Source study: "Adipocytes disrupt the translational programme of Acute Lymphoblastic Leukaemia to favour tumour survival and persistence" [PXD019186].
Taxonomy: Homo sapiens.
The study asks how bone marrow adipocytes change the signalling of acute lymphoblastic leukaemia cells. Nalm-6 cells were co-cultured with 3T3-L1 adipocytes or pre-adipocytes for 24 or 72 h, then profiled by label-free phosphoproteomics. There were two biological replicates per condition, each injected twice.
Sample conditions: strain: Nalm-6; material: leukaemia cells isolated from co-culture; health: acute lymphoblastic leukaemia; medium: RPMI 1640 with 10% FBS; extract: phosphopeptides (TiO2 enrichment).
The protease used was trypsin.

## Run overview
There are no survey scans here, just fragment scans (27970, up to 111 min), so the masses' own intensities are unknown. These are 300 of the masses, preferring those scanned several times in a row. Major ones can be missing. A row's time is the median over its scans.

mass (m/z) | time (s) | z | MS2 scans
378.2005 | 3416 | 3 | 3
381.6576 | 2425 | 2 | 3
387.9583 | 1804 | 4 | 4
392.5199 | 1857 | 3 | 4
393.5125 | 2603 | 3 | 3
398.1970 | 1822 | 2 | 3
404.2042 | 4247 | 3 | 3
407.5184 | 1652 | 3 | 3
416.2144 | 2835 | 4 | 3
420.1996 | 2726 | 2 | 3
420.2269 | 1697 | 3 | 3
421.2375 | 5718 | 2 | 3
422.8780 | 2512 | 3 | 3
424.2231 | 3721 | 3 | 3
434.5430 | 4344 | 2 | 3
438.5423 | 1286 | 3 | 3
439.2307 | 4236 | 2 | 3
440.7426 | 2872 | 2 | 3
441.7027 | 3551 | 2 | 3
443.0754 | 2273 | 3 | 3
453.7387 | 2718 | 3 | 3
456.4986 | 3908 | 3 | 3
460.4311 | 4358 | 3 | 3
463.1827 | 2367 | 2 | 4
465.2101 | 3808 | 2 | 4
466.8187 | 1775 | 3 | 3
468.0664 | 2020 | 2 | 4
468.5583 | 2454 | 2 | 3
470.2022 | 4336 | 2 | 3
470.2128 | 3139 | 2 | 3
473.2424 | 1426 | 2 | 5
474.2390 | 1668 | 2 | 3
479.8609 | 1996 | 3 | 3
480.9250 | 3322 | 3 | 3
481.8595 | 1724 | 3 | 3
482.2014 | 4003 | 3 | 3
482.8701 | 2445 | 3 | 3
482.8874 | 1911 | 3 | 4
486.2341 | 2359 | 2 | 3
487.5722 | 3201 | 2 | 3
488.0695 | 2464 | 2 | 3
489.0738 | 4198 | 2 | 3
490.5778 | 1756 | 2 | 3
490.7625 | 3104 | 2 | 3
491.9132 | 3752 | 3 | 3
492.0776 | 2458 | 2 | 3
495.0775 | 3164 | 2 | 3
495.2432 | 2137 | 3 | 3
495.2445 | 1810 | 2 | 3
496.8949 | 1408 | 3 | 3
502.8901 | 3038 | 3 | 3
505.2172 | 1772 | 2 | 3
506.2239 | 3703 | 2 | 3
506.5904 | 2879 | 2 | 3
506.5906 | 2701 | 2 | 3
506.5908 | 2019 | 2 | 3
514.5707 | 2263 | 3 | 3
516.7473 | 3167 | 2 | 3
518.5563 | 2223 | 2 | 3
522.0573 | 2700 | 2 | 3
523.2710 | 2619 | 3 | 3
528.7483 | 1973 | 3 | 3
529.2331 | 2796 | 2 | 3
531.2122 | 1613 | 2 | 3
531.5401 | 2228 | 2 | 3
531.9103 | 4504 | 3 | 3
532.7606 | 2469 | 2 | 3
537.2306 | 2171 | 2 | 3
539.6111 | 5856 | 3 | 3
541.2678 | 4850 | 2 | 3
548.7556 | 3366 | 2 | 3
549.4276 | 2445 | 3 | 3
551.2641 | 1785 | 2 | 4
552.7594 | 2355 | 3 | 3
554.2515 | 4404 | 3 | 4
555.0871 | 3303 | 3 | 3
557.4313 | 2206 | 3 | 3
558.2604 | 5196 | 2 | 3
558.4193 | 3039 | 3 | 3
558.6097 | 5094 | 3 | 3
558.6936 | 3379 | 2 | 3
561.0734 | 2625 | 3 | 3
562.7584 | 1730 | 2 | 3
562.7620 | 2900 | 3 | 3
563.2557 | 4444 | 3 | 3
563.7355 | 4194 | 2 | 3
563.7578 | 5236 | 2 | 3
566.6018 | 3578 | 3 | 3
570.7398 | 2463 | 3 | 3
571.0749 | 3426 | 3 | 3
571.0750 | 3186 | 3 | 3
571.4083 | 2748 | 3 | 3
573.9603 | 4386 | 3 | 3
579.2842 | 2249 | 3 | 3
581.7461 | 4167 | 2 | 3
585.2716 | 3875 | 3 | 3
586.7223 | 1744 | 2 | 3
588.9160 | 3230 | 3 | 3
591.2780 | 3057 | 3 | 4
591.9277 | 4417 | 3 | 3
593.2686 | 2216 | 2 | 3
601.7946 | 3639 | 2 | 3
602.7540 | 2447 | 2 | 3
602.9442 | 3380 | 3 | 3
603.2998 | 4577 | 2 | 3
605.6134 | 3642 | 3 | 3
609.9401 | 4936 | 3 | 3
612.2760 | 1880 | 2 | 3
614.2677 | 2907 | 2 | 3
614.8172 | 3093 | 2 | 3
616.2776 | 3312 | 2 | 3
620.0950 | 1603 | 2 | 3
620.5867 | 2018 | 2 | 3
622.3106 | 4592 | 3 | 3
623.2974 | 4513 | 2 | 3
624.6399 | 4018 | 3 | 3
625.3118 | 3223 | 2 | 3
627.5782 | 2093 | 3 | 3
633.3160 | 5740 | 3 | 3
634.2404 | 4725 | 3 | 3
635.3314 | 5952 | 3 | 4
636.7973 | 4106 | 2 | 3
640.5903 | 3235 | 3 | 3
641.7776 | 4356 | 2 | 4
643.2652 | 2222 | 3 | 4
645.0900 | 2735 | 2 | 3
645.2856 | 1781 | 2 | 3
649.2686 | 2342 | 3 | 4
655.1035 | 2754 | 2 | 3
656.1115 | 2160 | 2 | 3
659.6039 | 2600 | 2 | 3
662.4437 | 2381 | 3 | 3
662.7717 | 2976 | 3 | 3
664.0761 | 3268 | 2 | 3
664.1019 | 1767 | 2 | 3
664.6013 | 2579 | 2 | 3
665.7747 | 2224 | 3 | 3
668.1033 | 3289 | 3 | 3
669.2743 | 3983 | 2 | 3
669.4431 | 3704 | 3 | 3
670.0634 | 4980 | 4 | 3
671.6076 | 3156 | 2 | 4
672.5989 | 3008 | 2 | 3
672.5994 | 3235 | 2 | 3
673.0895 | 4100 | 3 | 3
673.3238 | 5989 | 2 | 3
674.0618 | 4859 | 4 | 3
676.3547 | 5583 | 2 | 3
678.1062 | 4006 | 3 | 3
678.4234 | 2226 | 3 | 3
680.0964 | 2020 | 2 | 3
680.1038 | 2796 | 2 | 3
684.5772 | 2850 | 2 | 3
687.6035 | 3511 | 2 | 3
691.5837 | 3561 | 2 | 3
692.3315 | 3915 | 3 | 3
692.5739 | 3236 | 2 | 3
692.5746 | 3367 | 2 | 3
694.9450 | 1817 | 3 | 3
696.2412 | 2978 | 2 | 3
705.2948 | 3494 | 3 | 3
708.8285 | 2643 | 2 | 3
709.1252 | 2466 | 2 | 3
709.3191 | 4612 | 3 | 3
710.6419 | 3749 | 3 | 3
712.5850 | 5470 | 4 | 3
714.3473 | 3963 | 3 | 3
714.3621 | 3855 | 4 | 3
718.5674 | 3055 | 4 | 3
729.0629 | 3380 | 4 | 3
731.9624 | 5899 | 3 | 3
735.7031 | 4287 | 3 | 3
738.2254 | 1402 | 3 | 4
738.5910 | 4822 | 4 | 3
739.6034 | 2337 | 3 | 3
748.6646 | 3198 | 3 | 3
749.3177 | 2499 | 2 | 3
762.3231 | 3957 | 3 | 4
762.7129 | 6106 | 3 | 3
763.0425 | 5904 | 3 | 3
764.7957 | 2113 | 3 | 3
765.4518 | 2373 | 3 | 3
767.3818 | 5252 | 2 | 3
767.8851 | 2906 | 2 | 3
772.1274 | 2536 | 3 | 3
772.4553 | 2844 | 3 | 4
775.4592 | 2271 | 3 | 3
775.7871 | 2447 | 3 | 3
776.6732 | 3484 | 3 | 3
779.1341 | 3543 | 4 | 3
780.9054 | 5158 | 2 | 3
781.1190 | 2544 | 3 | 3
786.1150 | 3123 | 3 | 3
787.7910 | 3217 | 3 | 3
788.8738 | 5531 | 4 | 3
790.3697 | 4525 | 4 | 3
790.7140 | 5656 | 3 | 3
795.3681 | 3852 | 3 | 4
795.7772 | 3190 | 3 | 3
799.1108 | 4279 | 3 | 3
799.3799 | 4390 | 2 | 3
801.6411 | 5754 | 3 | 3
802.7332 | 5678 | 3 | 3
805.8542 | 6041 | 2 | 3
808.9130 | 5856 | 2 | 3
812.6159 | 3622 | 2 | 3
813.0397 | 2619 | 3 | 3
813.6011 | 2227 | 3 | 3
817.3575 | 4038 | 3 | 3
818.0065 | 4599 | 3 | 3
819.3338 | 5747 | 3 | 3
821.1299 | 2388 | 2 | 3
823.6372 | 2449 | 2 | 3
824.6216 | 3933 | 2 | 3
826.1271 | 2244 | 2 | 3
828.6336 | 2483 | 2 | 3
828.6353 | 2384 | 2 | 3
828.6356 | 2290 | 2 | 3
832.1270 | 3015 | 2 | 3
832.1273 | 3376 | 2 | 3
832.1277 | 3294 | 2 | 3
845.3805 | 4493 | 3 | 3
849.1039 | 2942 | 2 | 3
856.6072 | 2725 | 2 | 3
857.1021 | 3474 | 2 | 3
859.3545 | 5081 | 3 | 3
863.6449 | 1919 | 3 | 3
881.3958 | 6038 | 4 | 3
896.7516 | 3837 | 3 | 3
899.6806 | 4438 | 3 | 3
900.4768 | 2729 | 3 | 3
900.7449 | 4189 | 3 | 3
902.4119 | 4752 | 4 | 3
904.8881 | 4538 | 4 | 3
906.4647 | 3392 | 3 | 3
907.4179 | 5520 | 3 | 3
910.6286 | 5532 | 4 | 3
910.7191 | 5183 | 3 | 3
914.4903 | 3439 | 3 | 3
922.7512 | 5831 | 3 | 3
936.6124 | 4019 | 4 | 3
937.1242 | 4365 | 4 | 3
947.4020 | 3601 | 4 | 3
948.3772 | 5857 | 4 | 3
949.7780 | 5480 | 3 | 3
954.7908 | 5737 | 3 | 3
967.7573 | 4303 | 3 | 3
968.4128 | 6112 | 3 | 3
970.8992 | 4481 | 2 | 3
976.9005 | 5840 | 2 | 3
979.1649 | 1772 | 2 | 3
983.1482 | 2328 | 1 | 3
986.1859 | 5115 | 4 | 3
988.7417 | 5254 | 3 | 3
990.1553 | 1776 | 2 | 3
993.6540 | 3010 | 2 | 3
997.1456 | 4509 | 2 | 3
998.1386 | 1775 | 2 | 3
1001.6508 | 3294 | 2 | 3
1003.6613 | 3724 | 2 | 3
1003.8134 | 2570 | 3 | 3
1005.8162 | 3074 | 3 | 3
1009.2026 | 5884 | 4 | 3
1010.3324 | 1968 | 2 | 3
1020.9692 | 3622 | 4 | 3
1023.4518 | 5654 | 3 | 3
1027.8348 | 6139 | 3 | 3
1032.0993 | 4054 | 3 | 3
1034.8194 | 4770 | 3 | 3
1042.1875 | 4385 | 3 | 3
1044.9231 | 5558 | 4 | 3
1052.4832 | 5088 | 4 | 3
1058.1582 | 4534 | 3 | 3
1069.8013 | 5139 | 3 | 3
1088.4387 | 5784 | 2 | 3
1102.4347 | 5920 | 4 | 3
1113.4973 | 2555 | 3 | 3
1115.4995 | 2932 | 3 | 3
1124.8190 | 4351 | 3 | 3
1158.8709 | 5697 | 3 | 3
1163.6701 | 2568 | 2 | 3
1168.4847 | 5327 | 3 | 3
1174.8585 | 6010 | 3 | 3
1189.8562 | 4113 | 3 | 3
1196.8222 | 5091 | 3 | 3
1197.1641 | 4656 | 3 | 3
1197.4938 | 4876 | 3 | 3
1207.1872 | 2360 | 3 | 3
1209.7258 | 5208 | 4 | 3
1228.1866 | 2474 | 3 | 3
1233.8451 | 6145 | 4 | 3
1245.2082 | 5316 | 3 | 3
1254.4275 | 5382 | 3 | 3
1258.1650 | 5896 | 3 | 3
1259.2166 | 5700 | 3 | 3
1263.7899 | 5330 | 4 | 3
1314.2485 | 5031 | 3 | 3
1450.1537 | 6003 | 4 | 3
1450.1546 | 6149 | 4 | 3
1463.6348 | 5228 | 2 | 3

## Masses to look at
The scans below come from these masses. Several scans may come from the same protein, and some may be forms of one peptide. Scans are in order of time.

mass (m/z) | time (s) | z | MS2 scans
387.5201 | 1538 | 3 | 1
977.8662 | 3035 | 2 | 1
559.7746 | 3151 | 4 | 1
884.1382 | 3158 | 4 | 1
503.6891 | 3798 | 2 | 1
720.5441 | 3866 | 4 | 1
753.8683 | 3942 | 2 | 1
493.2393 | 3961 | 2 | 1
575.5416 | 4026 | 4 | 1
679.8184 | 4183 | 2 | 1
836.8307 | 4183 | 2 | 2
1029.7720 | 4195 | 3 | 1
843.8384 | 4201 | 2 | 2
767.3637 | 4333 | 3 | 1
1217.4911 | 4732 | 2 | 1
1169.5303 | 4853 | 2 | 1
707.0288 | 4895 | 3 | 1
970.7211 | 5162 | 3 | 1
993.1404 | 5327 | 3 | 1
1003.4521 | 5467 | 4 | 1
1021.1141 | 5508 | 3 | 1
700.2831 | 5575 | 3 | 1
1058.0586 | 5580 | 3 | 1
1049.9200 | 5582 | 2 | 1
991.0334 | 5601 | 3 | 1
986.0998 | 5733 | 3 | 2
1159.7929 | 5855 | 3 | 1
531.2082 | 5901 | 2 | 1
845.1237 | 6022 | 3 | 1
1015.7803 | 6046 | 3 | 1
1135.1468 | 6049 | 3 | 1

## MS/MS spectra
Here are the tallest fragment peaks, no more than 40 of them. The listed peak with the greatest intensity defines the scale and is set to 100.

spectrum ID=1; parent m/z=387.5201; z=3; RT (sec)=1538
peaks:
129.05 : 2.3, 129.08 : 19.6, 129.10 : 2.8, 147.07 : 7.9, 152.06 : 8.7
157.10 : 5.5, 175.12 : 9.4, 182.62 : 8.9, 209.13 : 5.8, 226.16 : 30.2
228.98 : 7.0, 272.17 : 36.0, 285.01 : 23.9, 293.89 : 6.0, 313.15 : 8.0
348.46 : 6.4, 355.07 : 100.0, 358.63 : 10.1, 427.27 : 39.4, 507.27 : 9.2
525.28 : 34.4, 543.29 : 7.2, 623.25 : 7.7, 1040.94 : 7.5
Top hit: KPSPQPSS[Phospho]PR (60%); alternatively KPS[Phospho]PQPSSPR (30%); alternatively KPSPQPS[Phospho]SPR (10%)
These differ only in where the modification sits.
From: Cyclin-K (CCNK, O75909)
Assigned peaks for the leading candidate: b3++ = 157.10 | y1 = 175.12 | b2-NH3 = 209.13 | b2 = 226.16 | y2 = 272.17 | internal SPQ = 313.15 | y5-H3PO4 = 525.28 | y5 = 623.25

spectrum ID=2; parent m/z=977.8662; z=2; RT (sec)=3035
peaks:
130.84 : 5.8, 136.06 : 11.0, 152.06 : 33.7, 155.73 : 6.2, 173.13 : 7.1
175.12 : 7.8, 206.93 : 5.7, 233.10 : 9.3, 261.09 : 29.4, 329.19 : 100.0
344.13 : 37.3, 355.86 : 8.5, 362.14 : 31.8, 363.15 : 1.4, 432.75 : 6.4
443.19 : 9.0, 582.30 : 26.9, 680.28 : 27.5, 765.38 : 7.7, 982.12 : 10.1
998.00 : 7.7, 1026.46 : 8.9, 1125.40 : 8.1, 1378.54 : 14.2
Top hit: METVSNAS[Phospho]SSSNPSS[Phospho]PGR (25%); alternatively METVS[Phospho]NASSSSNPSS[Phospho]PGR (20%); alternatively METVSNASS[Phospho]SSNPSS[Phospho]PGR (20%); alternatively METVSNASSS[Phospho]SNPSS[Phospho]PGR (15%)
These differ only in where the modification sits.
From: Sister chromatid cohesion protein PDS5 homolog B (PDS5B, Q9NTI5), if the peptide is right
Assigned peaks for the leading candidate: y1 = 175.12 | a2 = 233.10 | b2 = 261.09 | y3 = 329.19 | b3-H2O = 344.13 | b3 = 362.14 | b4-H2O = 443.19 | y6-H3PO4 = 582.30 | y6 = 680.28

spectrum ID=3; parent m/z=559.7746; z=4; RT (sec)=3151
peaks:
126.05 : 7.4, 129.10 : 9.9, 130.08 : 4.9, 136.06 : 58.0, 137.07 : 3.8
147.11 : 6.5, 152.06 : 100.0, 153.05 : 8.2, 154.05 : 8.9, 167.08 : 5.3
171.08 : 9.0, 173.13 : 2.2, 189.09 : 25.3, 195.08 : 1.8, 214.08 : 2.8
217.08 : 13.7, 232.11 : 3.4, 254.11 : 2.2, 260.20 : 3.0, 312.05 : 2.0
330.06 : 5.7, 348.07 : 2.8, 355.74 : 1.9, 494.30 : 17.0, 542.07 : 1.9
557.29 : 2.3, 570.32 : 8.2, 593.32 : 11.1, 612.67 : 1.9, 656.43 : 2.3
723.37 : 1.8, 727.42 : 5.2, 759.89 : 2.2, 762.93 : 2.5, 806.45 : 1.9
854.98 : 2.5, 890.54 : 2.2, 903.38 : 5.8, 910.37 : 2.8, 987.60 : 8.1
Top hit: SESGS[Phospho]PSAGGHSKPPHSPLVLK (70%); alternatively SES[Phospho]GSPSAGGHSKPPHSPLVLK (15%)
These differ only in where the modification sits.
From: Myc proto-oncogene protein (MYC, P01106)
Assigned peaks for the leading candidate: y1-H2O = 129.10 | y1-NH3 = 130.08 | y1 = 147.11 | a2 = 189.09 | b2 = 217.08 | y2 = 260.20 | y9++ = 494.30 | y17+++ = 570.32 | y6 = 656.43 | y14++ = 727.42 | y15++ = 762.93 | y16++ = 806.45 | y17++ = 854.98 | y8 = 890.54 | y9 = 987.60

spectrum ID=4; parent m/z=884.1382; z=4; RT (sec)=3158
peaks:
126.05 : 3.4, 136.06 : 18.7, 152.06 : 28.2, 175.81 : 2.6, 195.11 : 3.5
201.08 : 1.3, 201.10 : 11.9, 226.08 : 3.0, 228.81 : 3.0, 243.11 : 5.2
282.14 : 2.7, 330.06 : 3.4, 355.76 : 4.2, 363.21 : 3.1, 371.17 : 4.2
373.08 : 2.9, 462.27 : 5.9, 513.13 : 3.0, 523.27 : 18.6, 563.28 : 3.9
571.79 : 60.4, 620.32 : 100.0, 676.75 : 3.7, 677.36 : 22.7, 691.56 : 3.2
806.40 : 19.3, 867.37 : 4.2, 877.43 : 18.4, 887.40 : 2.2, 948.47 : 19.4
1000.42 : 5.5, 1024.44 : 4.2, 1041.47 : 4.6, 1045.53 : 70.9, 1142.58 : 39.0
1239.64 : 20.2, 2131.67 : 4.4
Top hit: EVAENQQNQSS[Phospho]DPEEEKGSQPPPAAESQSSLR (35%); alternatively EVAENQQNQSSDPEEEKGS[Phospho]QPPPAAESQSSLR (30%); alternatively EVAENQQNQS[Phospho]SDPEEEKGSQPPPAAESQSSLR (20%)
These differ only in where the modification sits.
From: Band 4.1-like protein 2 (EPB41L2, O43491)
Assigned peaks for the leading candidate: internal PP = 195.11 | internal AE = 201.08 | internal NQ = 243.11 | b3-H2O = 282.14 | internal NQQ = 371.17 | y4 = 462.27 | y10++ = 523.27 | y11-NH3++ = 563.28 | y11++ = 571.79 | y12++ = 620.32 | y6 = 677.36 | y7 = 806.40 | y8 = 877.43 | y9 = 948.47 | b9-NH3 = 1024.44 | b9 = 1041.47 | y10 = 1045.53 | y11 = 1142.58 | y12 = 1239.64

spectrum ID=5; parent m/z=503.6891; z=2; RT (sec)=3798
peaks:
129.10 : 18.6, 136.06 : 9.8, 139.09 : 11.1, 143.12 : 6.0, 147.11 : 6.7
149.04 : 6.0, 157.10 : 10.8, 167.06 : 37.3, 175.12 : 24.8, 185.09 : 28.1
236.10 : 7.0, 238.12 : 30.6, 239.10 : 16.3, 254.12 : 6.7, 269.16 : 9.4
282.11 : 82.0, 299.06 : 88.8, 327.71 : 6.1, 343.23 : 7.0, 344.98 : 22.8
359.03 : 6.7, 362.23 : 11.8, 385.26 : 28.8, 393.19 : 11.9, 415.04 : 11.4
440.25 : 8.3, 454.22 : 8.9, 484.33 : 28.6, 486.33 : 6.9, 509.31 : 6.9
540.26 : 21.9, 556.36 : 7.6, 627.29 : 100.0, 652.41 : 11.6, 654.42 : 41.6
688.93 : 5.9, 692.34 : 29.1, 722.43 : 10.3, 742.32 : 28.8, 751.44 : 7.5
Top hit: S[Phospho]PDSFSMR (99%)
From: X-linked retinitis pigmentosa GTPase regulator (RPGR, Q92834)
Assigned peaks: y1 = 175.12 | b3-H3PO4 = 282.11 | y3 = 393.19 | y4 = 540.26 | y5 = 627.29 | y6 = 742.32

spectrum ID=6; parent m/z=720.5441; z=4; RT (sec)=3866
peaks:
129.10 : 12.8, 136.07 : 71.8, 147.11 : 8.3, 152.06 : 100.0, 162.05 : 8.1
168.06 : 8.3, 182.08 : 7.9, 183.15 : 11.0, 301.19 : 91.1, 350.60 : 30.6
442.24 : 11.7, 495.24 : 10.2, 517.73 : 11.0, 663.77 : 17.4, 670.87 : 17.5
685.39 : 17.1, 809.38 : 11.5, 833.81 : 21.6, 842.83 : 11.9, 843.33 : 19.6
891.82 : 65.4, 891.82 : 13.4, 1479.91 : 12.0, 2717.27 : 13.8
Top hit: GRLDS[Phospho]SEMDHSENEDYTM[Oxidation]SSPLPGK isolated at M+1 (35%); alternatively GRLDSS[Phospho]EMDHSENEDYTM[Oxidation]SSPLPGK isolated at M+1 (35%); alternatively GRLDSSEMDHS[Phospho]ENEDYTM[Oxidation]SSPLPGK isolated at M+1 (20%)
These differ only in where the modification sits.
From: Sister chromatid cohesion protein PDS5 homolog B (PDS5B, Q9NTI5)
Assigned peaks for the leading candidate: y1-H2O = 129.10 | y1 = 147.11 | y3 = 301.19 | b4 = 442.24 | b12-H3PO4++ = 663.77 | y7 = 685.39 | b15-H3PO4++ = 842.83 | b15-H3PO4++ 13C = 843.33 | b15++ = 891.82

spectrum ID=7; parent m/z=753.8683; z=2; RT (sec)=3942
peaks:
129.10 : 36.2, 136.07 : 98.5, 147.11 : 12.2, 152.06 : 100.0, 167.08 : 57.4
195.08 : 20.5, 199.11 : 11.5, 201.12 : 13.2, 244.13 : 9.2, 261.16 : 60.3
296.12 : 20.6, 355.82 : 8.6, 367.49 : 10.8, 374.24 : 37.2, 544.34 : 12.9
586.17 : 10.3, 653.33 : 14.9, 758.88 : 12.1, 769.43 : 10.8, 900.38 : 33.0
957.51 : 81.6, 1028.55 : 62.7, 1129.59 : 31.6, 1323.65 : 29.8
Top hit: IS[Phospho]PTAGNQNGLLNK (95%)
From: Autism susceptibility gene 2 protein (AUTS2, Q8WXX7)
Assigned peaks: y1-H2O = 129.10 | y1 = 147.11 | internal PT = 199.11 | y2-NH3 = 244.13 | y2 = 261.16 | y3 = 374.24 | y5 = 544.34 | y7-NH3 = 769.43 | y9 = 957.51 | y10 = 1028.55 | y11 = 1129.59

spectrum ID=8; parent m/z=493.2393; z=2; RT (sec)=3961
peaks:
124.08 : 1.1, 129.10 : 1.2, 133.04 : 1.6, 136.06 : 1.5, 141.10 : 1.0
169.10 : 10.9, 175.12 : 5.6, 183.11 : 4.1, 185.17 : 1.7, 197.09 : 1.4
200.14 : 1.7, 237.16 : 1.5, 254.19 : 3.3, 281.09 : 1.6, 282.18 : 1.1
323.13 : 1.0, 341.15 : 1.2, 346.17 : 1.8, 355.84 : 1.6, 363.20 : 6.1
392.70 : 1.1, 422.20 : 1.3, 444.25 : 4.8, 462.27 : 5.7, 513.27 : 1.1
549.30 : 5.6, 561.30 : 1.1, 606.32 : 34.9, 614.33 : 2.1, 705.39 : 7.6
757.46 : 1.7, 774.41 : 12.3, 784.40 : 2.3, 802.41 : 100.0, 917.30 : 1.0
Top hit: LS[Phospho]VGSVTSR (99%)
From: Transcription initiation factor TFIID subunit 9 (TAF9, Q16594)
Assigned peaks: y1 = 175.12 | b2-H3PO4 = 183.11 | b2 = 281.09 | b3-H3PO4 = 282.18 | y3-NH3 = 346.17 | y3 = 363.20 | prec-H3PO4++ = 444.25 | y4 = 462.27 | y5 = 549.30 | y6 = 606.32 | y7 = 705.39 | y8-H3PO4 = 774.41

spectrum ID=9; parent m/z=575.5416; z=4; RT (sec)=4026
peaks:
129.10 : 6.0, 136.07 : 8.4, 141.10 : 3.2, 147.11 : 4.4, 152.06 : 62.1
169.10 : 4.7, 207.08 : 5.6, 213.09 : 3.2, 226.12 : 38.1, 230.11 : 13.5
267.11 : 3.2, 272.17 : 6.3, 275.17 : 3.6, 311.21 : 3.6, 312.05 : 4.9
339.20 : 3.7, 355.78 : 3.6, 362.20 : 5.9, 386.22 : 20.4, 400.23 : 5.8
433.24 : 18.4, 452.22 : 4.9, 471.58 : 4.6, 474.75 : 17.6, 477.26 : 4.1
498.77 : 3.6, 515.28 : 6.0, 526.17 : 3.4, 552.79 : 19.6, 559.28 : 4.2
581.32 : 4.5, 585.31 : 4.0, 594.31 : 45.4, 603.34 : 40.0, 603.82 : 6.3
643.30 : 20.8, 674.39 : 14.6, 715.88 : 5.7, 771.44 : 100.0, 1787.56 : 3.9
Top hit: DKRPLS[Phospho]GPDVGTPQPAGLASGAK (98%)
From: Serine/threonine-protein kinase PAK 4 (PAK4, O96013)
Assigned peaks: y1-H2O = 129.10 | internal PA-CO = 141.10 | y1 = 147.11 | internal PA = 169.10 | b2-H2O = 226.12 | y3 = 275.17 | internal PAGL = 339.20 | y4 = 362.20 | y9++ = 386.22 | b3 = 400.23 | y5 = 433.24 | b9-H3PO4++ = 474.75 | y11++ = 498.77 | b11-H3PO4++ = 552.79 | b12-H2O++ = 643.30 | y8 = 674.39 | b14-H3PO4++ = 715.88 | y9 = 771.44

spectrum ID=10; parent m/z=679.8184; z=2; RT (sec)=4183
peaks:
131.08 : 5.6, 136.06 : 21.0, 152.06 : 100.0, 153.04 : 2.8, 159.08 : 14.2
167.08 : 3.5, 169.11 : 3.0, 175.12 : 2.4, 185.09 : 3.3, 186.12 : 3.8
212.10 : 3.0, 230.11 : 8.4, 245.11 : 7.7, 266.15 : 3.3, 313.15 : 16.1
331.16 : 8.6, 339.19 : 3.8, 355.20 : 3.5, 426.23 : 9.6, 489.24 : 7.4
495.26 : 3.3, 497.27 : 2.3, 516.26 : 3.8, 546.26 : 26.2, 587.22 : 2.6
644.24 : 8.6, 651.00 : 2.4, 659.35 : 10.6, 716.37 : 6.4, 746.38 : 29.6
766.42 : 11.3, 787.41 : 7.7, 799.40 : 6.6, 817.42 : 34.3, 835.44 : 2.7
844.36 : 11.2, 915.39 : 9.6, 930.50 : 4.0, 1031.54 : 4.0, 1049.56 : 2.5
Top hit: SAATLASLGGT[Phospho]SSR (70%); alternatively SAATLASLGGTSS[Phospho]R (15%); alternatively SAATLASLGGTS[Phospho]SR (15%)
These differ only in where the modification sits.
From: Leucine-rich repeat flightless-interacting protein 1 (LRRFIP1, Q32MZ4)
Assigned peaks for the leading candidate: a2 = 131.08 | b2 = 159.08 | y1 = 175.12 | b3-H2O = 212.10 | b3 = 230.11 | b4-H2O = 313.15 | b4 = 331.16 | b5-H2O = 426.23 | y5-H3PO4 = 489.24 | b6-H2O = 497.27 | y6-H3PO4 = 546.26 | y5 = 587.22 | y6 = 644.24 | y7-H3PO4 = 659.35 | y8-H3PO4 = 746.38 | y9-H3PO4 = 817.42 | y8 = 844.36 | y9 = 915.39 | y10-H3PO4 = 930.50 | y11-H3PO4 = 1031.54

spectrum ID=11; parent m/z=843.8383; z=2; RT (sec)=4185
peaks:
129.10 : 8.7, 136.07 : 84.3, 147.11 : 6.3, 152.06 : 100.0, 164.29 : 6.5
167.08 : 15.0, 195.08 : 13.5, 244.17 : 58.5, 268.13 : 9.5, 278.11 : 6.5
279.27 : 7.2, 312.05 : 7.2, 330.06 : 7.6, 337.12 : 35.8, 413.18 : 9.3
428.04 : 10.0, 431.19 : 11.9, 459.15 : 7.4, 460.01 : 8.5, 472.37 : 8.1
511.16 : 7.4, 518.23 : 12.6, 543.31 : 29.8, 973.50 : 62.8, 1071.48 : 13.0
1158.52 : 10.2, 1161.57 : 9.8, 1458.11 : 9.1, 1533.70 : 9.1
Top hit: YS[Phospho]PTSPTYS[Phospho]PTTPK (80%); alternatively YS[Phospho]PTSPT[Phospho]YSPTTPK (5%)
These differ only in where the modification sits.
From: DNA-directed RNA polymerase II subunit RPB1 (POLR2A, P24928)
Assigned peaks for the leading candidate: y1-H2O = 129.10 | y1 = 147.11 | y2 = 244.17 | b4-H3PO4 = 431.19 | b4-H2O = 511.16 | b5-H3PO4 = 518.23 | y5 = 543.31 | y9-H3PO4 = 973.50 | y9 = 1071.48 | y10 = 1158.52 | y11-H3PO4 = 1161.57

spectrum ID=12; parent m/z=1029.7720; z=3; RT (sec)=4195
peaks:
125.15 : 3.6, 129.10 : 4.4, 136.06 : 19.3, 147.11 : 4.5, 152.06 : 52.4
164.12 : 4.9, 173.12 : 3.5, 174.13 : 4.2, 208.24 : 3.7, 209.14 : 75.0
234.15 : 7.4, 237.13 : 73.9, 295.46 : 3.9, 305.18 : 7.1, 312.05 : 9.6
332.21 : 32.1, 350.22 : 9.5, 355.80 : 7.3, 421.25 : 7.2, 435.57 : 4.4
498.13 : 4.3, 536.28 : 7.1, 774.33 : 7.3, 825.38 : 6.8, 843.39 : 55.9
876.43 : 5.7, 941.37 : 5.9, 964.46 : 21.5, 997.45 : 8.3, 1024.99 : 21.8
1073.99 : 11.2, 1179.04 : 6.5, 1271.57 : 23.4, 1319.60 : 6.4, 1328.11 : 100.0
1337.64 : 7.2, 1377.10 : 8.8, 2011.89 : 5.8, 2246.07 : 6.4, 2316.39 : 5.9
Top hit: HVIADQEVMETNRVES[Phospho]VEPS[Phospho]ENEASK (85%)
From: Pinin (PNN, Q9H307)
Assigned peaks: y1-H2O = 129.10 | y1 = 147.11 | a2 = 209.14 | y2 = 234.15 | b2 = 237.13 | y3 = 305.18 | b3-H2O = 332.21 | b3 = 350.22 | b4 = 421.25 | b5 = 536.28 | y8-H3PO4 = 843.39 | b15++ = 876.43 | y8 = 941.37 | b18-H3PO4++ = 1024.99 | b18++ = 1073.99 | y24-H3PO4++ = 1377.10

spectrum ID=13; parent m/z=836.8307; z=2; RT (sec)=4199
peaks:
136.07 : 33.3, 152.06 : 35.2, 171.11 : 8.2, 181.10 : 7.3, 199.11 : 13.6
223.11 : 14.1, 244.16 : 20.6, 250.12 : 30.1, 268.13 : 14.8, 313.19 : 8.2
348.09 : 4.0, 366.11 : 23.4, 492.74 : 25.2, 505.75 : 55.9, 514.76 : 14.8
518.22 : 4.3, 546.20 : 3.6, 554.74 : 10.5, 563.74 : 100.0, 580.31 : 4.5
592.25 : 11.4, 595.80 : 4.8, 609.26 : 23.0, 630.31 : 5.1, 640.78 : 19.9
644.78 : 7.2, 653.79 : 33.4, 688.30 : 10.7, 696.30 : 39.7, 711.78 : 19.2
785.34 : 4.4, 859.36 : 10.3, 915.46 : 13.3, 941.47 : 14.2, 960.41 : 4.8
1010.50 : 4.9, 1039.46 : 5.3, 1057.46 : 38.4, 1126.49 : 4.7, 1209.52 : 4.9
Top hit: YSPTS[Phospho]PTYSPTS[Phospho]PK (95%)
From: DNA-directed RNA polymerase II subunit RPB1 (POLR2A, P24928)
Assigned peaks: internal PT-CO = 171.11 | internal PT-H2O = 181.10 | internal PT = 199.11 | a2 = 223.11 | y2 = 244.16 | y3-H3PO4 = 313.19 | internal PTS[Phospho]-H2O = 348.09 | internal PTS[Phospho] = 366.11 | b5-H3PO4 = 518.22 | y10-H3PO4++ = 563.74 | y5 = 609.26 | y6 = 696.30 | y12++ = 711.78 | y7 = 859.36 | y8 = 960.41 | y9-H2O = 1039.46 | y9 = 1057.46 | y10-H3PO4 = 1126.49

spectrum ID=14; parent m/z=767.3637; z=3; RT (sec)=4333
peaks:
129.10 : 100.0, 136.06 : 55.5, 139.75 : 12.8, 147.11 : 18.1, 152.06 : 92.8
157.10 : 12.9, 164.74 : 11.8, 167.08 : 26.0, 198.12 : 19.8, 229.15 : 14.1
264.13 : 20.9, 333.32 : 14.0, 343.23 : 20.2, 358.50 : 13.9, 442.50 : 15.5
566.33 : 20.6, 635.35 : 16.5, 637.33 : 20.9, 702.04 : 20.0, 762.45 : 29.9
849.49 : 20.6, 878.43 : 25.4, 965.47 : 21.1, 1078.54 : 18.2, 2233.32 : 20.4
Top hit: KS[Phospho]PSGPVKS[Phospho]PPLSPVGTT[Phospho]PVK (55%); alternatively KS[Phospho]PSGPVKS[Phospho]PPLSPVGT[Phospho]TPVK (15%); alternatively KS[Phospho]PSGPVKSPPLS[Phospho]PVGTT[Phospho]PVK (5%)
These differ only in where the modification sits.
From: Ashwin (C2orf49, Q9BVC5), if the peptide is right
Assigned peaks for the leading candidate: y1-H2O = 129.10 | y1 = 147.11 | b2-H3PO4 = 198.12 | y2-NH3 = 229.15 | y3 = 343.23 | internal PSGPVK = 566.33 | b7-H3PO4 = 635.35 | y8 = 878.43 | y9 = 965.47 | y10 = 1078.54

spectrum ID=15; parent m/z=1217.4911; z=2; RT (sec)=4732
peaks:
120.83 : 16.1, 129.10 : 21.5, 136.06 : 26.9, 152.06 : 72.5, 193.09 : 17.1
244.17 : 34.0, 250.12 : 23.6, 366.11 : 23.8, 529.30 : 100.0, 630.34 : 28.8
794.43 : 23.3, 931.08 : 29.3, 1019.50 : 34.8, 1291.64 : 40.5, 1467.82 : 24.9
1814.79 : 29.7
Top hit: YTPTSPSYS[Phospho]PSS[Phospho]PEYTPTSPK (10%); alternatively YTPTS[Phospho]PSYSPSS[Phospho]PEYTPTSPK (10%); alternatively YTPTS[Phospho]PSYS[Phospho]PSSPEYTPTSPK (5%); alternatively YT[Phospho]PTSPSYSPSS[Phospho]PEYTPTSPK (5%)
These differ only in where the modification sits.
From: DNA-directed RNA polymerase II subunit RPB1 (POLR2A, P24928), if the peptide is right
Assigned peaks for the leading candidate: y1-H2O = 129.10 | y2 = 244.17 | y5 = 529.30 | y6 = 630.34 | y9 = 1019.50

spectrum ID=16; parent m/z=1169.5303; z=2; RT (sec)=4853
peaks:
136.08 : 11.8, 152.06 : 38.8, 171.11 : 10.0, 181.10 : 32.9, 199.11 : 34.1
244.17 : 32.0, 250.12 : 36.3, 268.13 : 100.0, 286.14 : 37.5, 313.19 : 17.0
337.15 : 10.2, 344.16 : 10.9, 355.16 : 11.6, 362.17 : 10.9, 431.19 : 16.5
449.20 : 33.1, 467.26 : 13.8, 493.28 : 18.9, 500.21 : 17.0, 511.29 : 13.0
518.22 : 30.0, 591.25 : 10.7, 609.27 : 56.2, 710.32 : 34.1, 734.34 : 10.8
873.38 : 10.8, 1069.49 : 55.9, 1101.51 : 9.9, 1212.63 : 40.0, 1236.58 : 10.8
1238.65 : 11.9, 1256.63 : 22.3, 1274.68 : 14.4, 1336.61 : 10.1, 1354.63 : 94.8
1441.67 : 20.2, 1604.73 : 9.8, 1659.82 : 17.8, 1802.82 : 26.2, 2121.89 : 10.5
Top hit: YSPTSPTYSPTSPVYTPTS[Phospho]PK (98%)
From: DNA-directed RNA polymerase II subunit RPB1 (POLR2A, P24928)
Assigned peaks: Imm-Y = 136.08 | internal PT-CO = 171.11 | internal PT-H2O = 181.10 | internal PT = 199.11 | y2 = 244.17 | internal SPT-H2O = 268.13 | internal SPT = 286.14 | y3-H3PO4 = 313.19 | internal PTY-H2O = 344.16 | internal PTY = 362.17 | b4-H2O = 431.19 | b4 = 449.20 | y5-H3PO4 = 511.29 | b5-H2O = 518.22 | y5-H2O = 591.25 | y5 = 609.27 | y6 = 710.32 | b7 = 734.34 | y7 = 873.38 | y9 = 1069.49 | y12-H2O = 1336.61 | y12 = 1354.63 | y13 = 1441.67 | y14 = 1604.73 | y16 = 1802.82

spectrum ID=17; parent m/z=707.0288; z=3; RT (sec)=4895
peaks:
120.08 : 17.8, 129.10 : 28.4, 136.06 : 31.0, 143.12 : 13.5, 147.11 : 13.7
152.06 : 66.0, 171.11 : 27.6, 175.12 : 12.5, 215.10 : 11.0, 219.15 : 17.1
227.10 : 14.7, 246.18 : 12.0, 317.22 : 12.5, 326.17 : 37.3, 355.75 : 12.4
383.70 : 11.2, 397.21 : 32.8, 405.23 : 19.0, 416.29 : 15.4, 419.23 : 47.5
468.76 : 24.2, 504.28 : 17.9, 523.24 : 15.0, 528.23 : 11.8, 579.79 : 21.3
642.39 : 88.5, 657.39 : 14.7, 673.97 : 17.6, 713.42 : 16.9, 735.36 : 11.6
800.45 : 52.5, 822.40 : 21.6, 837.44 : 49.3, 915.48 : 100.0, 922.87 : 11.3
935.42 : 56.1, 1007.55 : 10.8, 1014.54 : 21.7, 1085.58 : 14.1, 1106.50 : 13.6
Top hit: S[Phospho]PSSKPSLAVAVDSAPEVAVK (75%); alternatively SPS[Phospho]SKPSLAVAVDSAPEVAVK (10%); alternatively SPSSKPS[Phospho]LAVAVDSAPEVAVK (10%); alternatively SPSS[Phospho]KPSLAVAVDSAPEVAVK (5%)
These differ only in where the modification sits.
From: Pre-mRNA-processing factor 17 (CDC40, O60508)
Assigned peaks for the leading candidate: y1-H2O = 129.10 | internal AV-CO = 143.12 | y1 = 147.11 | internal AV = 171.11 | internal VD = 215.10 | internal PE = 227.10 | y2 = 246.18 | y3 = 317.22 | internal PEV = 326.17 | b8-H3PO4++ = 383.70 | internal APEV = 397.21 | y4 = 416.29 | b9-H3PO4++ = 419.23 | b10-H3PO4++ = 468.76 | b11-H3PO4++ = 504.28 | y6 = 642.39 | y7 = 713.42 | y8 = 800.45 | b9-H3PO4 = 837.44 | y9 = 915.48 | b9 = 935.42 | b11-H3PO4 = 1007.55 | y10 = 1014.54 | y11 = 1085.58

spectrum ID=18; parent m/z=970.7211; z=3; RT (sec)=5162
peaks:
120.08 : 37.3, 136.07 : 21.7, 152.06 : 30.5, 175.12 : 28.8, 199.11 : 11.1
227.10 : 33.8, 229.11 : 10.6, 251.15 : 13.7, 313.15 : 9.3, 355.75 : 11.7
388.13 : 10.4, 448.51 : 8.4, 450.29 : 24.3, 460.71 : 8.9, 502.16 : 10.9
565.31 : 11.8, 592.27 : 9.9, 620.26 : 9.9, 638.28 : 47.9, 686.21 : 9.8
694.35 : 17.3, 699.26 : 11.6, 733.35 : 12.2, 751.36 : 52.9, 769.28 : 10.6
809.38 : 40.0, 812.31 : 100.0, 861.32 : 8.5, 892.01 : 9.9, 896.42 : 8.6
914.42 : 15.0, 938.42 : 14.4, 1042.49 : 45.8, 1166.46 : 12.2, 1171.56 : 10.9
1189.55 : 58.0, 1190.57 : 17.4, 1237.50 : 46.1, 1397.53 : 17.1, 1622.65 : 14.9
Top hit: EEEIHIYQFPEC[Carbamidomethyl]DS[Phospho]DEDEDFKR (99%)
From: Septin-1 (SEPTIN1, Q8WYJ6)
Assigned peaks: Imm-F = 120.08 | y1 = 175.12 | internal PE-CO = 199.11 | internal PE = 227.10 | internal IH = 251.15 | b3 = 388.13 | y3 = 450.29 | y7-H2O++ = 460.71 | internal PEC[Carbamidomethyl]D = 502.16 | y4 = 565.31 | b5-H2O = 620.26 | b5 = 638.28 | y5 = 694.35 | y11-H3PO4++ = 699.26 | b6-H2O = 733.35 | b6 = 751.36 | y6 = 809.38 | y13-H3PO4++ = 812.31 | b7-H2O = 896.42 | b7 = 914.42 | y7 = 938.42 | b8 = 1042.49 | b9 = 1189.55 | y10-H3PO4 = 1237.50 | y11-H3PO4 = 1397.53

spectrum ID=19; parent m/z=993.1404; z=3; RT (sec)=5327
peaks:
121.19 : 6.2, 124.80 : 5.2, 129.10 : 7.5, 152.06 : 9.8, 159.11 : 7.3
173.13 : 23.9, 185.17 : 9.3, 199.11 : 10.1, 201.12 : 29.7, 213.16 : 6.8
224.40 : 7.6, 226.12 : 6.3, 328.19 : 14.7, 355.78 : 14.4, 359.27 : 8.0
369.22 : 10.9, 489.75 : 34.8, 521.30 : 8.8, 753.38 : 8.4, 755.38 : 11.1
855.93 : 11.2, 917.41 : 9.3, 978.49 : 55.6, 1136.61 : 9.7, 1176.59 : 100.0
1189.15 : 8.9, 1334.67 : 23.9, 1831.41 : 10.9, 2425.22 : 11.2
Top hit: LSVGS[Phospho]VTSRPST[Phospho]PTLGTPTPQTMSVSTK (10%); alternatively LSVGSVTSRPS[Phospho]T[Phospho]PTLGTPTPQTMSVSTK (5%); alternatively LSVGSVTS[Phospho]RPST[Phospho]PTLGTPTPQTMSVSTK (5%); alternatively LSVGS[Phospho]VTSRPS[Phospho]TPTLGTPTPQTMSVSTK (5%)
These differ only in where the modification sits.
From: Transcription initiation factor TFIID subunit 9 (TAF9, Q16594), if the peptide is right
Assigned peaks for the leading candidate: y1-H2O = 129.10 | a2 = 173.13 | internal PT = 199.11 | b2 = 201.12 | internal PQ = 226.12 | y9++ = 489.75 | y5 = 521.30 | y7 = 753.38 | y9 = 978.49 | y11 = 1176.59 | y13 = 1334.67

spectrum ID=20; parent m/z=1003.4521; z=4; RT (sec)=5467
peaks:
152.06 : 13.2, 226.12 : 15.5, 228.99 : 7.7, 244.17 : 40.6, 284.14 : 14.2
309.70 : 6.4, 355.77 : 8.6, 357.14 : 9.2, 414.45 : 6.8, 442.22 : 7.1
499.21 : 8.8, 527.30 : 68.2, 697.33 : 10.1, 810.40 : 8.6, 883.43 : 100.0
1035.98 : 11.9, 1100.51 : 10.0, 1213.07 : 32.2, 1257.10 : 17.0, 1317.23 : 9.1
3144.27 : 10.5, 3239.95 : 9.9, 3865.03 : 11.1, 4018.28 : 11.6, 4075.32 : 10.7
Top hit: GLSGSDPTLNYNSLS[Phospho]PQEGPPNHSTSQGPQPGSDPWPK (20%); alternatively GLS[Phospho]GSDPTLNYNSLSPQEGPPNHSTSQGPQPGSDPWPK (10%); alternatively GLSGS[Phospho]DPTLNYNSLSPQEGPPNHSTSQGPQPGSDPWPK (10%); alternatively GLSGSDPTLNYNS[Phospho]LSPQEGPPNHSTSQGPQPGSDPWPK (5%)
These differ only in where the modification sits.
From: Phosphatidylinositol 4-phosphate 3-kinase C2 domain-containing subunit beta (PIK3C2B, O00750), if the peptide is right
Assigned peaks for the leading candidate: internal PQ = 226.12 | y2 = 244.17 | internal PW = 284.14 | internal GSDP = 357.14 | y8++ = 442.22 | b6-H2O = 499.21 | y4 = 527.30 | b8-H2O = 697.33 | b9-H2O = 810.40 | y8 = 883.43 | y20++ = 1035.98 | y21++ = 1100.51 | y23++ = 1213.07

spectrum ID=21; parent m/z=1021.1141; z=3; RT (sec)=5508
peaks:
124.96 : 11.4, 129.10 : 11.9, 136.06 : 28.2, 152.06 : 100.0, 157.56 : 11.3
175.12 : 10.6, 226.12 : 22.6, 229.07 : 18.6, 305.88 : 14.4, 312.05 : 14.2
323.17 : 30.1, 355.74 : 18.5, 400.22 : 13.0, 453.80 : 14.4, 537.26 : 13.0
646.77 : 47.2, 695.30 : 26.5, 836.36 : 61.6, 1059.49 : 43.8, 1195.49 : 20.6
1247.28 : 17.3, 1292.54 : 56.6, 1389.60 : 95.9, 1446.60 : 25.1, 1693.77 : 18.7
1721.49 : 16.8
Top hit: GAINM[Oxidation]GDAFSPAPAGNQGPPPMMGMNMNNR (60%)
From: Paraspeckle component 1 (PSPC1, Q8WXF1), if the peptide is right
Assigned peaks: y1 = 175.12 | internal PAG = 226.12 | y11++ = 646.77 | y12++ = 695.30 | y7 = 836.36 | y10 = 1195.49 | y11 = 1292.54 | y12 = 1389.60 | y13 = 1446.60

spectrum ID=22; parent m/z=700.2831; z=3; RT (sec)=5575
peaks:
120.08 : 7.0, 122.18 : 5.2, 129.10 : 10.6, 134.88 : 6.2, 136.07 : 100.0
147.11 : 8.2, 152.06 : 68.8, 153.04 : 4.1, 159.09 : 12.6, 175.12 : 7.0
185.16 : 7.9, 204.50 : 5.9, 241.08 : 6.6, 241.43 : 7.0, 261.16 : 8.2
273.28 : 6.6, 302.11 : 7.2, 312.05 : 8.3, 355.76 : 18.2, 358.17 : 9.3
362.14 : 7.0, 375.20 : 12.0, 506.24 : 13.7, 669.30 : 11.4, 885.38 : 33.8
Top hit: WDFDTQEEYSEYMNNK (90%)
From: Protein Red (IK, Q13123)
Assigned peaks: Imm-F = 120.08 | y1-H2O = 129.10 | Imm-Y = 136.07 | y1 = 147.11 | Imm-W = 159.09 | y2 = 261.16 | b2 = 302.11 | y3-NH3 = 358.17 | y3 = 375.20 | y4 = 506.24 | y5 = 669.30 | y7 = 885.38

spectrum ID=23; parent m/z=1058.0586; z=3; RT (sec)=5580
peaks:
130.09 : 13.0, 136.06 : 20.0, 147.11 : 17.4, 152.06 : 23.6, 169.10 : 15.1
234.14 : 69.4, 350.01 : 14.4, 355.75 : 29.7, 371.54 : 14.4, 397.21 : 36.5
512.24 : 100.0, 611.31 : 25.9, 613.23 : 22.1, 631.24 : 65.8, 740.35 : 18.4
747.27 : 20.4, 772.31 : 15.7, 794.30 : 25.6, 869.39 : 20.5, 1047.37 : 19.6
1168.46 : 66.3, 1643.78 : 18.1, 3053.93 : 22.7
Top hit: SNSYAEC[Carbamidomethyl]YPATMDDMAVDS[Phospho]DEEVDYSK (85%)
From: Protein Red (IK, Q13123)
Assigned peaks: y1-NH3 = 130.09 | y1 = 147.11 | internal PA = 169.10 | y2 = 234.14 | y3 = 397.21 | y4 = 512.24 | internal PATMDD = 631.24 | y6 = 740.35 | y7 = 869.39 | y10-H3PO4 = 1168.46

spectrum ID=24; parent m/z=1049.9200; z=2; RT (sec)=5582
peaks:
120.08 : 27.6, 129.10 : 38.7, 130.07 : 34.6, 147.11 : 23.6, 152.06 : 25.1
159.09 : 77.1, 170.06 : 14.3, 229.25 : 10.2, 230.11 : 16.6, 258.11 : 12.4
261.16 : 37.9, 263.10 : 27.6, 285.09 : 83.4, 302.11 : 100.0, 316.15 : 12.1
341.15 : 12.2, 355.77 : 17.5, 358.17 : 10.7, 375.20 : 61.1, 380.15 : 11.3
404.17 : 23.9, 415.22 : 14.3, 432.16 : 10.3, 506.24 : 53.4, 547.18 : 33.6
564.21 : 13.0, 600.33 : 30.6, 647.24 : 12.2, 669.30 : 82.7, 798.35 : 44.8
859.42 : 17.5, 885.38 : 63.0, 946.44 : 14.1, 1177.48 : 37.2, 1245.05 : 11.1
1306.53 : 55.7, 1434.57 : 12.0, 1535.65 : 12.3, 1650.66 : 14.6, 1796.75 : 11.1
Same neutral mass as scan 22, in a different charge state and at about the same time. The peaks in common include that scan's b2, y1, y2, y3, y4, y5 and y7.
Top hit: WDFDTQEEYSEYMNNK (99%)
From: Protein Red (IK, Q13123)
Assigned peaks: Imm-F = 120.08 | y1-H2O = 129.10 | y1 = 147.11 | Imm-W = 159.09 | internal TQ = 230.11 | internal QE = 258.11 | y2 = 261.16 | internal DF = 263.10 | b2 = 302.11 | y3-NH3 = 358.17 | y3 = 375.20 | internal EYS = 380.15 | y4 = 506.24 | b4 = 564.21 | b5-H2O = 647.24 | y5 = 669.30 | y6 = 798.35 | y7 = 885.38 | y9 = 1177.48 | y10 = 1306.53 | y11 = 1434.57 | y12 = 1535.65 | y13 = 1650.66

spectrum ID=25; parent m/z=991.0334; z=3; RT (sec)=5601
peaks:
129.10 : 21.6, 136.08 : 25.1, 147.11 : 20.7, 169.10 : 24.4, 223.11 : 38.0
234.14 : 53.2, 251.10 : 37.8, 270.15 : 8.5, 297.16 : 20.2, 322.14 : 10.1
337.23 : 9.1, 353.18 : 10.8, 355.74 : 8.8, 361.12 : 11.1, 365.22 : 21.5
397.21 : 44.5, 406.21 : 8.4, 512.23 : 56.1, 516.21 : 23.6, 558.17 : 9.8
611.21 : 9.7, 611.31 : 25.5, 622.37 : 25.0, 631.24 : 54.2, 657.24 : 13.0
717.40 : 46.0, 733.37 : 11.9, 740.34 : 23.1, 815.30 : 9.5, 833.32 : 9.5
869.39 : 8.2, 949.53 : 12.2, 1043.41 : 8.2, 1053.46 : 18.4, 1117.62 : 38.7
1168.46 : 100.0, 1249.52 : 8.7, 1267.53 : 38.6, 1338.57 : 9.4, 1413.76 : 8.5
Against scan 23, this peptide measures about 201.08 Da lighter. Shared peaks include scan 23's y1, y2, y3, y4, y6 and y7.
Top hit: SYAEC[Carbamidomethyl]YPATMDDMAVDS[Phospho]DEEVDYSK (99%)
From: Protein Red (IK, Q13123)
Assigned peaks: y1-H2O = 129.10 | Imm-Y = 136.08 | y1 = 147.11 | internal PA = 169.10 | a2 = 223.11 | y2 = 234.14 | b2 = 251.10 | internal PAT = 270.15 | b3 = 322.14 | internal AEC[Carbamidomethyl] = 361.12 | y3 = 397.21 | y4 = 512.23 | internal PATMD = 516.21 | b5 = 611.21 | y5 = 611.31 | internal PATMDD = 631.24 | y6 = 740.34 | y7 = 869.39 | b9 = 1043.41 | y10-H3PO4 = 1168.46 | y11-H3PO4 = 1267.53 | y12-H3PO4 = 1338.57

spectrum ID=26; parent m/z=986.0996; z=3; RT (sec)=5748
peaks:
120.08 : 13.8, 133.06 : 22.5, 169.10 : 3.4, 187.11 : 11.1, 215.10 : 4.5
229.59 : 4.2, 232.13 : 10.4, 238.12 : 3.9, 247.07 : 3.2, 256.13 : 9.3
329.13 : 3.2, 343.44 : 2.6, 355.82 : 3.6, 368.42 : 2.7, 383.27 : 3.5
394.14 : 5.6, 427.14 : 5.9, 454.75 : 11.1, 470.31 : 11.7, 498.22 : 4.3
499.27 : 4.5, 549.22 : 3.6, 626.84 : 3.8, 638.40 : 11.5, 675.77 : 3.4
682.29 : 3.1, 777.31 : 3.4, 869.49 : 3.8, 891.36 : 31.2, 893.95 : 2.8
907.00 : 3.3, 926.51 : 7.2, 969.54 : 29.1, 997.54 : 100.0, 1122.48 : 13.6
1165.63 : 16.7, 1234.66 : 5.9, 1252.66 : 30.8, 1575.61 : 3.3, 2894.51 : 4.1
Top hit: RLLSPAGSSGAPASPAC[Carbamidomethyl]SS[Phospho]PPSSEFMDVN (70%); alternatively RLLSPAGSSGAPASPAC[Carbamidomethyl]S[Phospho]SPPSSEFMDVN (20%)
These differ only in where the modification sits.
From: Ubiquitin carboxyl-terminal hydrolase 11 (USP11, P51784)
Assigned peaks for the leading candidate: Imm-F = 120.08 | y1 = 133.06 | internal PA = 169.10 | y2-NH3 = 215.10 | y2 = 232.13 | internal SPA-H2O = 238.12 | internal MD = 247.07 | internal SPA = 256.13 | internal PAC[Carbamidomethyl] = 329.13 | b3 = 383.27 | internal FMD = 394.14 | b10-H2O++ = 454.75 | b4 = 470.31 | internal PPSSE = 498.22 | b11++ = 499.27 | b14++ = 626.84 | b6 = 638.40 | b9 = 869.49 | b10 = 926.51 | a11 = 969.54 | b11 = 997.54 | y10 = 1122.48 | b13 = 1165.63 | b14-H2O = 1234.66 | b14 = 1252.66

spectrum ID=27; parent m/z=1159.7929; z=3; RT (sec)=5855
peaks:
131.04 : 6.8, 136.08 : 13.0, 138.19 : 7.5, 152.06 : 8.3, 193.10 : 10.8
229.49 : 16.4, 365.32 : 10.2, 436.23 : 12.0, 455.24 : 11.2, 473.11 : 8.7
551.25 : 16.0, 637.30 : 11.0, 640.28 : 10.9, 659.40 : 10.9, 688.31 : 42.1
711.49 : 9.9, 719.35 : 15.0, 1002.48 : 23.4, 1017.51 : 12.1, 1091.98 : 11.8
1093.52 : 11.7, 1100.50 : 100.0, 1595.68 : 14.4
Top hit: GYDS[Phospho]EDDTWEPEQHLVNC[Carbamidomethyl]EEYIHDFNR (30%); alternatively GYDSEDDT[Phospho]WEPEQHLVNC[Carbamidomethyl]EEYIHDFNR (15%); alternatively GY[Phospho]DSEDDTWEPEQHLVNC[Carbamidomethyl]EEYIHDFNR (15%)
These differ only in where the modification sits.
From: Chromodomain Y-like protein (CDYL, Q9Y232), if the peptide is right
Assigned peaks for the leading candidate: Imm-Y = 136.08 | a2 = 193.10 | y3 = 436.23 | y4 = 551.25 | y5 = 688.31 | y17-NH3++ = 1091.98 | y8 = 1093.52 | y17++ = 1100.50 | y12 = 1595.68

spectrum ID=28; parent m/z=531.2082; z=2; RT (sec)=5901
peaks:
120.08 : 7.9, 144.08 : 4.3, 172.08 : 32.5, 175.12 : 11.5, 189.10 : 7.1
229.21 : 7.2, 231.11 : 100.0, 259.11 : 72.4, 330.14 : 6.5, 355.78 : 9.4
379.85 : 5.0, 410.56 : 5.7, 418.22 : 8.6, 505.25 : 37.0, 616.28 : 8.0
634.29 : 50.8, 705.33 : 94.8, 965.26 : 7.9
Top hit: [Acetyl]-S[Phospho]FAESGWR (99%)
From: ADP-ribosylation factor-like protein 6-interacting protein 6 (ARL6IP6, Q8N6S5)
Assigned peaks: Imm-F = 120.08 | y1 = 175.12 | b2-H3PO4 = 259.11 | b3-H3PO4 = 330.14 | y3 = 418.22 | y4 = 505.25 | y5-H2O = 616.28 | y5 = 634.29 | y6 = 705.33

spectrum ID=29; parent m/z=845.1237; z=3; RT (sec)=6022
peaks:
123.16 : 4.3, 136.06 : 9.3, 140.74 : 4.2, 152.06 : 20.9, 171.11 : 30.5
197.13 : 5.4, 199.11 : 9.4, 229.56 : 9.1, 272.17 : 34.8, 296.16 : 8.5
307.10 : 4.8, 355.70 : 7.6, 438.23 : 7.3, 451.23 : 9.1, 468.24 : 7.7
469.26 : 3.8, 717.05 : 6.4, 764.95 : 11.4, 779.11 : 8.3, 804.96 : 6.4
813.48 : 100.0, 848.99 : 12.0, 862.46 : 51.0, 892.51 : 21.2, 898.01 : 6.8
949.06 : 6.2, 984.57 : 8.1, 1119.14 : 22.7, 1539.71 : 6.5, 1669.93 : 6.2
Top hit: TPPTAALSAPPPLISTLGGRPVS[Phospho]PR (75%); alternatively TPPTAALSAPPPLIS[Phospho]TLGGRPVSPR (10%); alternatively TPPTAALSAPPPLIST[Phospho]LGGRPVSPR (5%)
These differ only in where the modification sits.
From: Autism susceptibility gene 2 protein (AUTS2, Q8WXX7)
Assigned peaks for the leading candidate: a2 = 171.11 | internal PV = 197.13 | b2 = 199.11 | y2 = 272.17 | b3 = 296.16 | internal PPTAA = 438.23 | b5 = 468.24 | y15-H3PO4++ = 764.95 | y16-H3PO4++ = 813.48 | y17-H3PO4++ = 848.99 | y16++ = 862.46 | y18-H3PO4++ = 892.51 | y19-H3PO4++ = 949.06 | y20-H3PO4++ = 984.57 | y23-H3PO4++ = 1119.14

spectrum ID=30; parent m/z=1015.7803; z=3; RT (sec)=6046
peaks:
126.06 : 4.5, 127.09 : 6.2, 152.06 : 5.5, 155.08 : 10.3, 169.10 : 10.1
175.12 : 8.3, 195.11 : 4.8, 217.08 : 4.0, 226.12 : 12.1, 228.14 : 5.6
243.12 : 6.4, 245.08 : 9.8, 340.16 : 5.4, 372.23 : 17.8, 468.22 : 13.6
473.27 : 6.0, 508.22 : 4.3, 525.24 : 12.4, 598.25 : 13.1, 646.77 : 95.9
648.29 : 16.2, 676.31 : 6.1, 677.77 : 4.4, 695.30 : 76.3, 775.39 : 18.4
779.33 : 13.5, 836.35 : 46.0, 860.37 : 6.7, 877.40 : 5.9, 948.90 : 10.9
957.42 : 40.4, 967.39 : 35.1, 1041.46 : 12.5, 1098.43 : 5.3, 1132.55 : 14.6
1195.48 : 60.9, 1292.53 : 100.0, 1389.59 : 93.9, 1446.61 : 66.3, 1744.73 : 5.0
Top hit: GAINMGDAFSPAPAGNQGPPPMMGMNMNNR (90%)
From: Paraspeckle component 1 (PSPC1, Q8WXF1)
Assigned peaks: internal GP-CO = 127.09 | internal GP = 155.08 | internal PA = 169.10 | y1 = 175.12 | internal PP = 195.11 | internal PAG = 226.12 | internal IN = 228.14 | internal PAGN = 340.16 | internal PAGNQ = 468.22 | internal PAGNQG = 525.24 | y10++ = 598.25 | y11++ = 646.77 | y5 = 648.29 | y12++ = 695.30 | y6 = 779.33 | y7 = 836.35 | b9-NH3 = 860.37 | b9 = 877.40 | y18-NH3++ = 948.90 | y18++ = 957.42 | y8 = 967.39 | y20++ = 1041.46 | y9 = 1098.43 | y10 = 1195.48 | y11 = 1292.53 | y12 = 1389.59 | y13 = 1446.61

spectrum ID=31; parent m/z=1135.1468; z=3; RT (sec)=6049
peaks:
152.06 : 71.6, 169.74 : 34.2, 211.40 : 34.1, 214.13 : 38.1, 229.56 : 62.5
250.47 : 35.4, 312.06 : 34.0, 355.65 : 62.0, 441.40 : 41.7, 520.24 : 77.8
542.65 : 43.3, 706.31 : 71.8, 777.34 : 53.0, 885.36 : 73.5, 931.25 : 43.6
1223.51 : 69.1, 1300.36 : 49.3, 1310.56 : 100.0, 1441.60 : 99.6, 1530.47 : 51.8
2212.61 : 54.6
Top hit: no confident match

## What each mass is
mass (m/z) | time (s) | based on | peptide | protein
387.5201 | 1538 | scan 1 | KPSPQPSS[Phospho]PR (site uncertain) | CCNK
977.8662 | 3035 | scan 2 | METVSNAS[Phospho]SSSNPSS[Phospho]PGR (only a guess) | PDS5B, if the peptide is right
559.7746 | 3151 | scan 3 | SESGS[Phospho]PSAGGHSKPPHSPLVLK (site uncertain) | MYC
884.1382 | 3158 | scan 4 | EVAENQQNQSS[Phospho]DPEEEKGSQPPPAAESQSSLR (site uncertain) | EPB41L2
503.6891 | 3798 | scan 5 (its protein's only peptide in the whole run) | S[Phospho]PDSFSMR | RPGR (rests on one peptide)
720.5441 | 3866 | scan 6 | GRLDS[Phospho]SEMDHSENEDYTM[Oxidation]SSPLPGK isolated at M+1 (site uncertain) | PDS5B
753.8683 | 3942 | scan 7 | IS[Phospho]PTAGNQNGLLNK | AUTS2
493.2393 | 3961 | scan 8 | LS[Phospho]VGSVTSR | TAF9
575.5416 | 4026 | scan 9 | DKRPLS[Phospho]GPDVGTPQPAGLASGAK | PAK4
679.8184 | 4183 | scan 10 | SAATLASLGGT[Phospho]SSR (site uncertain) | LRRFIP1
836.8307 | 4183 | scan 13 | YSPTS[Phospho]PTYSPTS[Phospho]PK | POLR2A
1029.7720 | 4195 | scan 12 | HVIADQEVMETNRVES[Phospho]VEPS[Phospho]ENEASK | PNN
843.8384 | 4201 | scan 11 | YS[Phospho]PTSPTYS[Phospho]PTTPK (site uncertain) | POLR2A
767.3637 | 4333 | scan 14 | KS[Phospho]PSGPVKS[Phospho]PPLSPVGTT[Phospho]PVK (uncertain) | C2orf49, if the peptide is right
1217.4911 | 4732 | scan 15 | YTPTSPSYS[Phospho]PSS[Phospho]PEYTPTSPK (only a guess) | POLR2A, if the peptide is right
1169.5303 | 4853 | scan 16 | YSPTSPTYSPTSPVYTPTS[Phospho]PK | POLR2A
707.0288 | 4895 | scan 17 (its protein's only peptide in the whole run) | S[Phospho]PSSKPSLAVAVDSAPEVAVK (site uncertain) | CDC40 (rests on one peptide)
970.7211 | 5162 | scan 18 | EEEIHIYQFPEC[Carbamidomethyl]DS[Phospho]DEDEDFKR | SEPTIN1
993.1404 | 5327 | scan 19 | LSVGS[Phospho]VTSRPST[Phospho]PTLGTPTPQTMSVSTK (only a guess) | TAF9, if the peptide is right
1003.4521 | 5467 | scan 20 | GLSGSDPTLNYNSLS[Phospho]PQEGPPNHSTSQGPQPGSDPWPK (only a guess) | PIK3C2B, if the peptide is right
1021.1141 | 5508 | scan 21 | GAINM[Oxidation]GDAFSPAPAGNQGPPPMMGMNMNNR (uncertain) | PSPC1, if the peptide is right
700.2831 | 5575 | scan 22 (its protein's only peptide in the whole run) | WDFDTQEEYSEYMNNK | IK (rests on one peptide)
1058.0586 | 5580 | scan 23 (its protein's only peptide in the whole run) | SNSYAEC[Carbamidomethyl]YPATMDDMAVDS[Phospho]DEEVDYSK | IK (rests on one peptide)
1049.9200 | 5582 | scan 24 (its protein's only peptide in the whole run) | WDFDTQEEYSEYMNNK | IK (rests on one peptide)
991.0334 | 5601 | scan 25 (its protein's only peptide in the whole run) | SYAEC[Carbamidomethyl]YPATMDDMAVDS[Phospho]DEEVDYSK | IK (rests on one peptide)
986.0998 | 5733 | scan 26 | RLLSPAGSSGAPASPAC[Carbamidomethyl]SS[Phospho]PPSSEFMDVN (site uncertain) | USP11
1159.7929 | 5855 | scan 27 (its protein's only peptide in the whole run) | GYDS[Phospho]EDDTWEPEQHLVNC[Carbamidomethyl]EEYIHDFNR (only a guess) | CDYL, if the peptide is right (rests on one peptide)
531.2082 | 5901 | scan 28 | [Acetyl]-S[Phospho]FAESGWR | ARL6IP6
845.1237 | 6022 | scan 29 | TPPTAALSAPPPLISTLGGRPVS[Phospho]PR (site uncertain) | AUTS2
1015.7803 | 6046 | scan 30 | GAINMGDAFSPAPAGNQGPPPMMGMNMNNR | PSPC1
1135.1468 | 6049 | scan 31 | unknown | -

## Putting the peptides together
- Scans 7 and 29: 2 peptides of Autism susceptibility gene 2 protein (AUTS2, Q8WXX7). These scans cover residues 1197-1235 of its 1259 residues.
- Scans 11, 13 and 16: 3 peptides of DNA-directed RNA polymerase II subunit RPB1 (POLR2A, P24928). These scans cover residues 1874-1922 of its 1970 residues. Scan 15 may belong here too.
- Scans 22, 23, 24 and 25: 3 peptides of Protein Red (IK, Q13123). These scans cover residues 442-468 and 481-496 of its 557 residues.